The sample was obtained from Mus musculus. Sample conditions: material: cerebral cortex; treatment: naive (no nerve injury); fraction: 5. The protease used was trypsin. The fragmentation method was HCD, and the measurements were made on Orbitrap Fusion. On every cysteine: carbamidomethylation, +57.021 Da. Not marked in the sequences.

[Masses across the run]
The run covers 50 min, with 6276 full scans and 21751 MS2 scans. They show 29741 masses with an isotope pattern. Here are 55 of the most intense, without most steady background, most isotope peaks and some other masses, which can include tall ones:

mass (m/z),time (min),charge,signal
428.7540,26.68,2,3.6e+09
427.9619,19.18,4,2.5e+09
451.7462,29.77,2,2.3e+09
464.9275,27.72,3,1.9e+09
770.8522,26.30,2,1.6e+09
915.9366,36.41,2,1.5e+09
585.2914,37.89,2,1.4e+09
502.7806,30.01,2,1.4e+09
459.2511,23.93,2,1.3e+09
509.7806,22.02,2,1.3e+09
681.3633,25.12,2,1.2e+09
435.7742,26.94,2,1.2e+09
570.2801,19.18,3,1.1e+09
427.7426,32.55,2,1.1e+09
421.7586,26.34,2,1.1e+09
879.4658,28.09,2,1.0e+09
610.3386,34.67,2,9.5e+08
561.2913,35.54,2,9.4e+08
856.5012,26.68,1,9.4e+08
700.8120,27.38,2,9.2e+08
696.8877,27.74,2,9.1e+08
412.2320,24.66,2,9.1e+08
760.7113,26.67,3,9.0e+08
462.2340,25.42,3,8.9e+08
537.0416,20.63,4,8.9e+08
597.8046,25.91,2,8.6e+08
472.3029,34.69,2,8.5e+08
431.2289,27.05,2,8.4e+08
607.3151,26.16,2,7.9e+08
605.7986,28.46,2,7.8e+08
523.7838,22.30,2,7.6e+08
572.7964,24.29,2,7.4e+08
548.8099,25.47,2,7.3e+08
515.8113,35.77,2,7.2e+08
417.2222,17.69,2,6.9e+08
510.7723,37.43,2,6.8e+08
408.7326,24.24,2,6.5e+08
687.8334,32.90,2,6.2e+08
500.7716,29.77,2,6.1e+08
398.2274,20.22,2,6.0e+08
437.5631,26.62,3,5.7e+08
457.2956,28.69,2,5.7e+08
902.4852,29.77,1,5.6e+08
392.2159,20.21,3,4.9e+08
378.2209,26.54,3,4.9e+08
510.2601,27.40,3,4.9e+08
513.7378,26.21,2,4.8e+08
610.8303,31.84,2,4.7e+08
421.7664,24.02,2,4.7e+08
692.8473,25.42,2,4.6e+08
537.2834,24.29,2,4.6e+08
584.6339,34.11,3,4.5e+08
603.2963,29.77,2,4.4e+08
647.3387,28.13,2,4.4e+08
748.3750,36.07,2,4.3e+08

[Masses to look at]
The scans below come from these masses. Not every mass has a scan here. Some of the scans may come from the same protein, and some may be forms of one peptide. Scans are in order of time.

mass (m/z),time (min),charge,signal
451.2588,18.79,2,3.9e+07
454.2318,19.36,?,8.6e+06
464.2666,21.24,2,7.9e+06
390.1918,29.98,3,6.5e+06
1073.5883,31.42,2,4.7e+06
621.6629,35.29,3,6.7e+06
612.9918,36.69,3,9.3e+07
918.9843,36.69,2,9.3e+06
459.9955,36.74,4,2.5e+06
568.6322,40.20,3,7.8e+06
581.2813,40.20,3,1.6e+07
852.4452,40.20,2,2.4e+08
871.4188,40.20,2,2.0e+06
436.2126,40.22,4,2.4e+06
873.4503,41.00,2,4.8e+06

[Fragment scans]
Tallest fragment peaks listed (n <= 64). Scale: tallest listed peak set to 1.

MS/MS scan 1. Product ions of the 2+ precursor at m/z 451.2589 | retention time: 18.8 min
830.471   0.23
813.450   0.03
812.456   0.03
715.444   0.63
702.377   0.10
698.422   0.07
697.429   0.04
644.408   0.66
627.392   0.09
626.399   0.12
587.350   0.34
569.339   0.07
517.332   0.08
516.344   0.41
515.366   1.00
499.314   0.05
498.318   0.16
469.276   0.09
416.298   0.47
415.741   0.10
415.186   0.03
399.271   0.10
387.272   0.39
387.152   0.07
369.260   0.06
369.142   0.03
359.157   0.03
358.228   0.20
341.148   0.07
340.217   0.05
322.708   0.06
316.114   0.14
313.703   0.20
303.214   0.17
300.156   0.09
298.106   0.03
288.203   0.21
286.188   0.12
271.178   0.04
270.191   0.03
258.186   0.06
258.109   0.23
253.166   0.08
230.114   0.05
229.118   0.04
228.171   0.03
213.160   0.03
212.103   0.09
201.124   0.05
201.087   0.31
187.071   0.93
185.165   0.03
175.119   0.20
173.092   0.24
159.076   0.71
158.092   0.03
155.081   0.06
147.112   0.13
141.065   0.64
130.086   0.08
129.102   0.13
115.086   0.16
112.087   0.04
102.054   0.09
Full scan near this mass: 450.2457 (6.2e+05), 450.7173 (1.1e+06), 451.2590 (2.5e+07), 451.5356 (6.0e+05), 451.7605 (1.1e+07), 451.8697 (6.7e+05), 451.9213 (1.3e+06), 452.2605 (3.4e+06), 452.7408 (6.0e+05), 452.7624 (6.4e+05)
Putative IDs:
1) ADAEVLRK - confident, 99%
Identified fragments:
515.366  y4
187.071  b2
159.076  a2
644.408  y5
715.444  y6
416.298  y3
201.087  internal-AE
173.092  internal-AE-CO
258.109  b3
830.471  y7
313.703  y5-H2O 2+
358.228  y6 2+
303.214  y2
316.114  internal-DAE
147.112  y1
129.102  y1-H2O
626.399  y5-H2O
286.188  y2-NH3
415.741  y7 2+
399.271  y3-NH3
300.156  internal-AEV
102.054  immonium E
130.086  y1-NH3
387.152  b4
698.422  y6-NH3
369.260  internal-VLR
322.708  y5 2+
258.186  y4 2+
201.124  internal-EV-CO
230.114  a3
229.118  internal-EV
112.087  immonium R-NH3
697.429  y6-H2O
185.165  internal-VL-CO
813.450  y7-NH3
298.106  internal-DAE-H2O
213.160  internal-VL
270.191  internal-LR
369.142  b4-H2O
812.456  y7-H2O
359.157  a4

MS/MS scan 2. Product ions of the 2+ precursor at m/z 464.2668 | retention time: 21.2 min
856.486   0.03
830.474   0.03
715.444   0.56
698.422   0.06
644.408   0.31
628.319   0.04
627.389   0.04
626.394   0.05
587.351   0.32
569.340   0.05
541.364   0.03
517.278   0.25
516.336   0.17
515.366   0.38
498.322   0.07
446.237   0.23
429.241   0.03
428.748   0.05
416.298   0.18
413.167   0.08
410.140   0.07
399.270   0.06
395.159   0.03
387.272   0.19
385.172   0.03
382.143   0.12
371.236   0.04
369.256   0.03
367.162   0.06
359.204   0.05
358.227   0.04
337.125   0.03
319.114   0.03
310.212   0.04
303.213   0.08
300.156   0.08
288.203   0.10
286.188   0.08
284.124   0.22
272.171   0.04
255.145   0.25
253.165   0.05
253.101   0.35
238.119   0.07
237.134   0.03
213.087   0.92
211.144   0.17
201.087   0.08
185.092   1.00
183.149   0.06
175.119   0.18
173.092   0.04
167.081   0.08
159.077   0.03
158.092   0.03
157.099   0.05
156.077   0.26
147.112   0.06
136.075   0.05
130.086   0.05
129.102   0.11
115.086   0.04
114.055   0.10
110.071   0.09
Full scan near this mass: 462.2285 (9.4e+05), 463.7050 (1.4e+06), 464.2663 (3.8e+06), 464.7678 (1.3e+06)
Against scan 1, this peptide measures about 26.02 Da heavier. Recurring here: that scan's y1, y2, y3, y4, y5, y6, y6 2+ and y7. Shifted by that mass: that scan's b2 to 213.087, b3 to 284.124, b4 to 413.167.
Putative IDs:
1) (+26.02)-ADAEVLRK - leaning, 75%
Identified fragments:
185.092  a2
213.087  b2
715.444  y6
515.366  y4
644.408  y5
284.124  b3
416.298  y3
129.102  y1-H2O
201.087  internal-AE
413.167  b4
303.213  y2
286.188  y2-NH3
300.156  internal-AEV
147.112  y1
399.270  y3-NH3
698.422  y6-NH3
626.394  y5-H2O
130.086  y1-NH3
173.092  internal-AE-CO
358.227  y6 2+
830.474  y7
385.172  a4
395.159  b4-H2O

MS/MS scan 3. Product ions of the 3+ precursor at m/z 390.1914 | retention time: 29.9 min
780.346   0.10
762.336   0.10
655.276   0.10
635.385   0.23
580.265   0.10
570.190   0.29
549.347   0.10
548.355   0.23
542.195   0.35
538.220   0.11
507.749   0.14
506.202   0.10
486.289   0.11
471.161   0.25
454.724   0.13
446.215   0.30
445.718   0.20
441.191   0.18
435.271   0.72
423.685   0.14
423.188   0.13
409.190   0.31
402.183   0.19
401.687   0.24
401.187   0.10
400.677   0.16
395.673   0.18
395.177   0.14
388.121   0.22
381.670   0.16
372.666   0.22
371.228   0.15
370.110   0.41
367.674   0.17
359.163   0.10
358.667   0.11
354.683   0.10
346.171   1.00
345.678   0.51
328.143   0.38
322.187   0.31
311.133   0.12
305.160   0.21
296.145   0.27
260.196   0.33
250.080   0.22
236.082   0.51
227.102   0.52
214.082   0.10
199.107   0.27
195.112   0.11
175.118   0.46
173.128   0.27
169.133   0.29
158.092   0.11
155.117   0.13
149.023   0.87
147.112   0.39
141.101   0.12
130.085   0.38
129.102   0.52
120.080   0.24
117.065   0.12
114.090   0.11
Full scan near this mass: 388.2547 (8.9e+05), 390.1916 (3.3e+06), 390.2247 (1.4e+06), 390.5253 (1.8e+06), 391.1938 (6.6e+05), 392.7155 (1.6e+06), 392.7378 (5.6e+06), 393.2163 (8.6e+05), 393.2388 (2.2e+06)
Putative IDs:
1) LSEMDSVLM(+15.99)K - tentative, 50%
2) LSEM(+15.99)DSVLMK - doubtful, 10%
Identified fragments for the first candidate:
346.171  y6-NH3 2+
129.102  y1-H2O
345.678  y6-H2O 2+
147.112  y1
130.085  y1-NH3
173.128  a2
354.683  y6 2+
762.336  b7

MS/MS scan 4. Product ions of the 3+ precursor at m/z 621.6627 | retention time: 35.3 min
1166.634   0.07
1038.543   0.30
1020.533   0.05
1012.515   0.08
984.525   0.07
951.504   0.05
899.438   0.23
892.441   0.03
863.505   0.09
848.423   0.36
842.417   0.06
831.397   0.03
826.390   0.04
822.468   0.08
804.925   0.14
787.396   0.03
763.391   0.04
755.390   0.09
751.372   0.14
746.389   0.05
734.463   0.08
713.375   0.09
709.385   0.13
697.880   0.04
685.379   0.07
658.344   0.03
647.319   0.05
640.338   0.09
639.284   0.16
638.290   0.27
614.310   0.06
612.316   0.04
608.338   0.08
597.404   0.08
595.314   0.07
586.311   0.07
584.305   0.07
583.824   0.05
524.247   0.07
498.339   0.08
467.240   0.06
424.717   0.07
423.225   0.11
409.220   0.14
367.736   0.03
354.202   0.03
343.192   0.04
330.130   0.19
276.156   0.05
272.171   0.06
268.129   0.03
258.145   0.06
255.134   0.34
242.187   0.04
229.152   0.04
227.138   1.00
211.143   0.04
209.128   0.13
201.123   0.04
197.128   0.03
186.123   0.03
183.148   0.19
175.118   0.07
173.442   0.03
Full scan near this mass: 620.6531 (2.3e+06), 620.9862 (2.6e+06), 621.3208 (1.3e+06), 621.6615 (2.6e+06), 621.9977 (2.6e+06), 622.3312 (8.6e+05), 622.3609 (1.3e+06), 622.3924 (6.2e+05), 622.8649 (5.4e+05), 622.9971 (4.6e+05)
Putative IDs:
1) (+26.02)-DLVDDLKSELTGKFEK - fairly confident, 85%
Identified fragments:
227.138  a2
255.134  b2
1038.543  y9
330.130  internal-VDD
804.925  y14 2+
709.385  y6
423.225  y3
755.390  y13 2+
608.338  y5
822.468  y7
1166.634  y10
258.145  y2-H2O
583.824  y10 2+
951.504  y8
1020.533  y9-H2O
276.156  y2
746.389  y13-H2O 2+
242.187  internal-LK
697.880  y12 2+
186.123  internal-GK
354.202  b3

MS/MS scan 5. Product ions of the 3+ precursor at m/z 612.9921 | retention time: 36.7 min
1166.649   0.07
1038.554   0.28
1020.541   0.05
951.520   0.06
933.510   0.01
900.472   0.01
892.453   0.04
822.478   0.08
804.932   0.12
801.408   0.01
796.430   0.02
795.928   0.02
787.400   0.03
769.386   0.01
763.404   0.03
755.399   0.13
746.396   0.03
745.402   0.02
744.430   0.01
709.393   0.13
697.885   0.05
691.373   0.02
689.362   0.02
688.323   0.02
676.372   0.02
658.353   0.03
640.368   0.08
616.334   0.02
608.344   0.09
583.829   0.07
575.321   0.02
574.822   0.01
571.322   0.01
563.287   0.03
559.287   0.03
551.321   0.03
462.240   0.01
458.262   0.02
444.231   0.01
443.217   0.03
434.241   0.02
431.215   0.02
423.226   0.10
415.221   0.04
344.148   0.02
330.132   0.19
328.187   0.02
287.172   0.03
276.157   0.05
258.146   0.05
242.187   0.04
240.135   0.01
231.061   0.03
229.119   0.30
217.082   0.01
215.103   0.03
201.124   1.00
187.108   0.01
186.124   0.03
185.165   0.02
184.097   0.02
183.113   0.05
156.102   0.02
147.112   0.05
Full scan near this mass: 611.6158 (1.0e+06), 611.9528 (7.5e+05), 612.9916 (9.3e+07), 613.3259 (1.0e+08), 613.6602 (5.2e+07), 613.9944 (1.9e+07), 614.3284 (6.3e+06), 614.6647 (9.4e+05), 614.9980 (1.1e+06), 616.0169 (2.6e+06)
Against scan 4, this peptide measures about 26.01 Da lighter. The peaks in common include scan 4's y7, y8, y9, y10, y10 2+, y12 2+, y13 2+ and y14 2+. Shifted by that mass: scan 4's b2 to 229.119, b3 to 328.187.
Putative IDs:
1) DLVDDLKSELTGKFEK - confident, 99%
Identified fragments:
201.124  a2
229.119  b2
1038.554  y9
330.132  internal-VDD
709.393  y6
755.399  y13 2+
804.932  y14 2+
423.226  y3
608.344  y5
640.368  y11 2+
822.478  y7
1166.649  y10
583.829  y10 2+
951.520  y8
697.885  y12 2+
258.146  y2-H2O
147.112  y1
276.157  y2
1020.541  y9-H2O
242.187  internal-LK
415.221  a4
186.124  internal-GK
746.396  y13-H2O 2+
215.103  internal-VD
443.217  b4
287.172  internal-TGK
551.321  y4
231.061  internal-DD
796.430  y14-H2O 2+ isotope
795.928  y14-H2O 2+
344.148  internal-DDL
434.241  internal-TGKF
328.187  b3
458.262  internal-LKSE
575.321  y10-H2O 2+ isotope
431.215  internal-SELT
933.510  y8-H2O
187.108  internal-VD-CO
217.082  internal-SE
462.240  internal-GKFE
574.822  y10-H2O 2+

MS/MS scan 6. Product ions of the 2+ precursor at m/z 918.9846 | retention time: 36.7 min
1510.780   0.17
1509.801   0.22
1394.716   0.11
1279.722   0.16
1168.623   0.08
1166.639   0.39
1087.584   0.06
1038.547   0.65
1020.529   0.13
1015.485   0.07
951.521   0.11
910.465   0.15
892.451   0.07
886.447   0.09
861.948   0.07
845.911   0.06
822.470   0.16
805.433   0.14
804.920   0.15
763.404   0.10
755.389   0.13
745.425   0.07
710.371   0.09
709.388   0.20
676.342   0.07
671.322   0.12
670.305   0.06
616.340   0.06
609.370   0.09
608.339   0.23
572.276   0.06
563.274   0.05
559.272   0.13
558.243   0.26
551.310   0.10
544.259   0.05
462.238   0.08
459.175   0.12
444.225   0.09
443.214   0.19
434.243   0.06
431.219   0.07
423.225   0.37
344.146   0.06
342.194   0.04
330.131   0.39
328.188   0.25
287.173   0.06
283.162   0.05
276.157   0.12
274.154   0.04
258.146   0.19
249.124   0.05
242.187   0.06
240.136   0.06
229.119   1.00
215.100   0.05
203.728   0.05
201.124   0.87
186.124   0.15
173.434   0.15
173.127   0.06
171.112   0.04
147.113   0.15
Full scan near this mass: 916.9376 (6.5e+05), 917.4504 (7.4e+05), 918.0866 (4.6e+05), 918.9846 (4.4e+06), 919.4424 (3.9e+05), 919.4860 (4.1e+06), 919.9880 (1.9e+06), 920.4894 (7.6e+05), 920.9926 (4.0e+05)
The same neutral mass as scan 5, in a different charge state and at about the same time. Shared peaks include scan 5's y5, y6, y7, y8, y9, y10, y13 2+ and y14 2+.
Putative IDs:
1) DLVDDLKSELTGKFEK - confident, 99%
Identified fragments:
229.119  b2
201.124  a2
1038.547  y9
1166.639  y10
330.131  internal-VDD
423.225  y3
558.243  b5
328.188  b3
608.339  y5
1509.801  y13
709.388  y6
443.214  b4
258.146  y2-H2O
822.470  y7
1279.722  y11
804.920  y14 2+
186.124  internal-GK
910.465  p-NH3 2+
147.113  y1
805.433  y7-NH3
755.389  y13 2+
1020.529  y9-H2O
671.322  b6
276.157  y2
951.521  y8
551.310  y4
886.447  b8
462.238  internal-GKFE
1015.485  b9
434.243  internal-TGKF
287.173  internal-TGK
242.187  internal-LK
344.146  internal-DDL

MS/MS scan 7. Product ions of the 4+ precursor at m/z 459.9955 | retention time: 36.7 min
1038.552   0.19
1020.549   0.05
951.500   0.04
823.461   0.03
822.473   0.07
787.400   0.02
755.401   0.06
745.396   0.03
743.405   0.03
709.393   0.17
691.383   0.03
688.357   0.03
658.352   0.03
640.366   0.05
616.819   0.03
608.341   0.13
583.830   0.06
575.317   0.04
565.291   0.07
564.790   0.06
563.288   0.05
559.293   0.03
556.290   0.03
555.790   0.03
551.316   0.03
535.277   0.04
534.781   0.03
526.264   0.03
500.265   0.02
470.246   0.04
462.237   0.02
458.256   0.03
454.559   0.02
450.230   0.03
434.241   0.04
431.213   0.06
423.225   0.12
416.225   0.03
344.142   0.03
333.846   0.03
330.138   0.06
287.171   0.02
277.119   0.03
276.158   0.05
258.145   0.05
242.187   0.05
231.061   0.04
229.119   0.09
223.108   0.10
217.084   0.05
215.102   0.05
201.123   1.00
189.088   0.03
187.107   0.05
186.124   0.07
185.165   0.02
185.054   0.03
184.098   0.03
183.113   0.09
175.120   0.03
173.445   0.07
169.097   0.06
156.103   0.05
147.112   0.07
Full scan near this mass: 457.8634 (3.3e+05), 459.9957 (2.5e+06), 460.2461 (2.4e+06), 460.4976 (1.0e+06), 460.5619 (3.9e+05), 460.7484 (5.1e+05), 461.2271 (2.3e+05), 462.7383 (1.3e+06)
Same neutral mass as scan 5, at another charge and at about the same time. Recurring here: scan 5's y5, y6, y7, y8, y9, y10 2+, y11 2+ and y13 2+.
Putative IDs:
1) DLVDDLKSELTGKFEK - confident, 99%
Identified fragments:
201.123  a2
1038.552  y9
709.393  y6
608.341  y5
423.225  y3
229.119  b2
147.112  y1
565.291  b10 2+ isotope
822.473  y7
186.124  internal-GK
564.790  b10 2+
431.213  internal-SELT
583.830  y10 2+
755.401  y13 2+
187.107  internal-VD-CO
217.084  internal-SE
276.158  y2
258.145  y2-H2O
215.102  internal-VD
640.366  y11 2+
242.187  internal-LK
1020.549  y9-H2O
434.241  internal-TGKF
951.500  y8
231.061  internal-DD
575.317  y10-NH3 2+
556.290  b10-NH3 2+
555.790  b10-H2O 2+
551.316  y4
189.088  internal-SE-CO
691.383  y6-H2O
277.119  internal-FE
462.237  internal-GKFE
287.171  internal-TGK

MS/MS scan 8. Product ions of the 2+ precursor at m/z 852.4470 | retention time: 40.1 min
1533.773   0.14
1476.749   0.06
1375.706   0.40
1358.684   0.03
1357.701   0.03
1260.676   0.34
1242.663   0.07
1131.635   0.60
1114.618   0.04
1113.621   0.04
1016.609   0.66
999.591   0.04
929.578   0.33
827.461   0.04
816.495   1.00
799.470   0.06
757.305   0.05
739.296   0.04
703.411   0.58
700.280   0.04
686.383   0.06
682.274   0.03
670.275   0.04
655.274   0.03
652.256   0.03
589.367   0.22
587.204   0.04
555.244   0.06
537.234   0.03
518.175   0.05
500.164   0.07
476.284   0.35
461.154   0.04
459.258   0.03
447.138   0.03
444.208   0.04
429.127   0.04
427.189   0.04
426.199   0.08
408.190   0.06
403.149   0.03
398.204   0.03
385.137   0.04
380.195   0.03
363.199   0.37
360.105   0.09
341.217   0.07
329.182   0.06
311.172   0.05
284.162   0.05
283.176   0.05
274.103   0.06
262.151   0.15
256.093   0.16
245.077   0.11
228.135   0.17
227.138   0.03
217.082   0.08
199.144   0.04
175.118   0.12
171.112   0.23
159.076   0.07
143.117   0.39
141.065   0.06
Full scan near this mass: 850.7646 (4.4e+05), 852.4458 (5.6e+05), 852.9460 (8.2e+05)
Putative IDs:
1) GLGTDEDSILNLLTSR - confident, 99%
Identified fragments:
816.495  y7
1016.609  y9
1131.635  y10
703.411  y6
1375.706  y12
143.117  a2
363.199  y3
476.284  y4
1260.676  y11
929.578  y8
171.112  b2
589.367  y5
228.135  b3
256.093  internal-GTD-H2O
262.151  y2
1533.773  y14
175.118  y1
245.077  internal-DE
360.105  internal-DED
426.199  b5-H2O
217.082  internal-TD
1242.663  y11-H2O
159.076  internal-GT
341.217  internal-ILN
329.182  b4
274.103  internal-GTD
686.383  y6-NH3
799.470  y7-NH3
1476.749  y13
141.065  internal-GT-H2O
555.244  b6-H2O
757.305  b8-H2O
311.172  b4-H2O
1114.618  y10-NH3
1113.621  y10-H2O
670.275  b7-H2O
999.591  y9-NH3
461.154  internal-TDED
444.208  b5
1358.684  y12-NH3
459.258  y4-NH3
1357.701  y12-H2O
447.138  internal-DEDS
403.149  internal-GTDE

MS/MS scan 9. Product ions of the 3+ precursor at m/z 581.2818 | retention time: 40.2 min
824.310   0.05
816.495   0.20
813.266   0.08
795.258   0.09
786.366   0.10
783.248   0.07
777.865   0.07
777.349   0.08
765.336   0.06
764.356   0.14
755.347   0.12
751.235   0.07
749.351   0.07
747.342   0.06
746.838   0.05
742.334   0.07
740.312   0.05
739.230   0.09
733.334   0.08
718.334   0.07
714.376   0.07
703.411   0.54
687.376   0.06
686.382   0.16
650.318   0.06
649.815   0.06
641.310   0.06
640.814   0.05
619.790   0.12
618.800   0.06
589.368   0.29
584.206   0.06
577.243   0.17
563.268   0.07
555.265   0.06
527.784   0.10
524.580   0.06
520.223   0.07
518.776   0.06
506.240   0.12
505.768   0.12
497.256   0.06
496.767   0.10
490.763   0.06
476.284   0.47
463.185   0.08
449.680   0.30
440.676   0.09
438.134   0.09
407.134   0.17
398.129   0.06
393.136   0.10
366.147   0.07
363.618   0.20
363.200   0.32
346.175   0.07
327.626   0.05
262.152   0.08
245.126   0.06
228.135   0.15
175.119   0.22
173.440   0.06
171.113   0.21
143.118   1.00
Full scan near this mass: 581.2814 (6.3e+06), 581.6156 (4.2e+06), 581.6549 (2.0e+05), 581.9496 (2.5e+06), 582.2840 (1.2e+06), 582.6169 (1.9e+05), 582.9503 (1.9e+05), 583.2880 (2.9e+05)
Relative to scan 8, the neutral mass is about 37.94 Da heavier. The peaks in common include scan 8's b3, y1, y2, y3, y4, y5, y6 and y7.
Putative IDs:
1) GLGTDEDSILNLLTSR with a calcium ion in place of two protons (+37.947 Da) (unlocalised) - fairly confident, 90%
Identified fragments:
143.118  a2
703.411  y6
476.284  y4
363.200  y3
589.368  y5
175.119  y1
171.113  b2
816.495  y7
686.382  y6-NH3
228.135  b3
786.366  y14 2+
262.152  y2
813.266  b8
346.175  y3-NH3
524.580  y14 3+
650.318  y11 2+ isotope
641.310  y11-NH3 2+
649.815  y11 2+
245.126  y2-NH3
640.814  y11-H2O 2+

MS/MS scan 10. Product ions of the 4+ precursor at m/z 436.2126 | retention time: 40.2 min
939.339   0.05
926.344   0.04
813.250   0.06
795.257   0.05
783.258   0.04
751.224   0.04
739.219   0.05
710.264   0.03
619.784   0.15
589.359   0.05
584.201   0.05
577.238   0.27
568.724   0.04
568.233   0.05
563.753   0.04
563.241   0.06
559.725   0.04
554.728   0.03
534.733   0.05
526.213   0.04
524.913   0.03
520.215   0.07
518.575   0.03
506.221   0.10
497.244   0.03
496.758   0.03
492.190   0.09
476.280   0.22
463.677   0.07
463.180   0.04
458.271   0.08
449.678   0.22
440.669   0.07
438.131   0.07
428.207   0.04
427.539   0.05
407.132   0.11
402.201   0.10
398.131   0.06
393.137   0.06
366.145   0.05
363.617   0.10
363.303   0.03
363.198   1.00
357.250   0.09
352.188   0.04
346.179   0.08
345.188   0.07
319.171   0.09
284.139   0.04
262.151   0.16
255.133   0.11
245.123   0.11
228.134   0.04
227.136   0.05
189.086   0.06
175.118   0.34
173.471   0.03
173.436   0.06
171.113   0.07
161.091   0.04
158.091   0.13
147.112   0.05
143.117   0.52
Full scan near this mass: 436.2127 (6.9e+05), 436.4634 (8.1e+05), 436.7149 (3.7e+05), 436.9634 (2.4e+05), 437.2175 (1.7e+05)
The same neutral mass as scan 9, in a different charge state and at about the same time. A modification may sit on another residue here, which would move the fragments between the two sites. Shared peaks include scan 9's b2, b3, b8, y1, y2, y3, y4 and y5.
Putative IDs:
1) GLGTDEDSILNLLTSR and a calcium ion in place of two protons (+37.947 Da), position not fixed by the fragments - fairly confident, 90%
Identified fragments:
363.198  y3
143.117  a2
175.118  y1
476.280  y4
262.151  y2
158.091  y1-NH3
245.123  y2-NH3
458.271  y4-H2O
345.188  y3-H2O
171.113  b2
189.086  internal-TS
813.250  b8
795.257  b8-H2O
589.359  y5
228.134  b3
161.091  internal-TS-CO
926.344  b9

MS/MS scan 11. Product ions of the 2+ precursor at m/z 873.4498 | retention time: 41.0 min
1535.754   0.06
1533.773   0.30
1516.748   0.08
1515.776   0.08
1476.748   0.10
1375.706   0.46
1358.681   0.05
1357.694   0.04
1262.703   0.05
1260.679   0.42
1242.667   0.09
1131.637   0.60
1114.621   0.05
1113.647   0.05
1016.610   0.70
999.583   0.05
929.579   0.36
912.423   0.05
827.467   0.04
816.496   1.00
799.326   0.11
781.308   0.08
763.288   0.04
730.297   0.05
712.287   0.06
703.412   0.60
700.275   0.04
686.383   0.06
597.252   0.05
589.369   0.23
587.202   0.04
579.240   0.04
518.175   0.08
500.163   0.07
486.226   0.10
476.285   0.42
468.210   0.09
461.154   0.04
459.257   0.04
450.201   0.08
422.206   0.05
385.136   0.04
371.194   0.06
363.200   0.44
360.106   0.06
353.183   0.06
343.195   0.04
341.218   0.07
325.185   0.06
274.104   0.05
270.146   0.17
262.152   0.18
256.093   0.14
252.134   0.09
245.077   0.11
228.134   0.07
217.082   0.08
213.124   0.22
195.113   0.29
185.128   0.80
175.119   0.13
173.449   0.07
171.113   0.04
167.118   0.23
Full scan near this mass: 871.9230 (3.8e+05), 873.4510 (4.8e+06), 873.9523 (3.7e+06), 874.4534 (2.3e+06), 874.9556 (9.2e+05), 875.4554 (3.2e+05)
Against scan 8, this peptide measures about 42.01 Da heavier. Recurring here: scan 8's y7, y8, y9, y10, y11, y12, y13 and y14. Shifted by that mass: scan 8's b2 to 213.124, b3 to 270.146, b4 to 371.194, b5 to 486.226.
Putative IDs:
1) (+42.01)-GLGTDEDSILNLLTSR - leaning, 70%
Identified fragments:
816.496  y7
185.128  a2
1016.610  y9
703.412  y6
1131.637  y10
1375.706  y12
363.200  y3
1260.679  y11
476.285  y4
929.579  y8
1533.773  y14
195.113  b2-H2O
589.369  y5
213.124  b2
262.152  y2
270.146  b3
256.093  internal-GTD-H2O
175.119  y1
245.077  internal-DE
799.326  b8-H2O
1476.748  y13
486.226  b5
1242.667  y11-H2O
252.134  b3-H2O
468.210  b5-H2O
1515.776  y14-H2O
217.082  internal-TD
1516.748  y14-NH3
341.218  internal-ILN
228.134  internal-LN
353.183  b4-H2O
360.106  internal-DED
712.287  b7-H2O
686.383  y6-NH3
371.194  b4
730.297  b7
1358.681  y12-NH3
274.104  internal-GTD
597.252  b6-H2O
1113.647  y10-H2O
1114.621  y10-NH3
999.583  y9-NH3
459.257  y4-NH3
461.154  internal-TDED
171.113  internal-LG
1357.694  y12-H2O

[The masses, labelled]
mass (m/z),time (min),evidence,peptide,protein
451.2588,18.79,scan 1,ADAEVLRK,Anxa5
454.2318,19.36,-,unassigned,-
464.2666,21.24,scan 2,(+26.02)-ADAEVLRK (uncertain),"Anxa5, if the peptide is right"
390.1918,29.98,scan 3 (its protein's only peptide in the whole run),LSEMDSVLM(+15.99)K (only a guess),"Pigg, if the peptide is right (rests on one peptide)"
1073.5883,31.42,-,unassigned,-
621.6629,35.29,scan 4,(+26.02)-DLVDDLKSELTGKFEK,Anxa5
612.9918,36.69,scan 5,DLVDDLKSELTGKFEK,Anxa5
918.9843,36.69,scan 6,DLVDDLKSELTGKFEK,Anxa5
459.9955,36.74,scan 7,DLVDDLKSELTGKFEK,Anxa5
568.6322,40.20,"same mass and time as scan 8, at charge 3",GLGTDEDSILNLLTSR,Anxa5
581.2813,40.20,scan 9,GLGTDEDSILNLLTSR + a calcium ion in place of two protons (+37.947 Da) (site open),Anxa5
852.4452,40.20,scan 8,GLGTDEDSILNLLTSR,Anxa5
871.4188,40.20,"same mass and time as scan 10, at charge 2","GLGTDEDSILNLLTSR, carrying a calcium ion in place of two protons (+37.947 Da) at an undetermined site",Anxa5
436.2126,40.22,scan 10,GLGTDEDSILNLLTSR with a calcium ion in place of two protons (+37.947 Da); the site is not settled,Anxa5
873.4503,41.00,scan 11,(+42.01)-GLGTDEDSILNLLTSR (uncertain),"Anxa5, if the peptide is right"

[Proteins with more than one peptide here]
- Scans 1, 4, 5, 6, 7, 8, 9 and 10: 3 peptides of Annexin A5 (Anxa5, P48036). These scans cover residues 17-24, 28-43 and 62-77 of its 319 residues. Scans 2 and 11 may belong here too.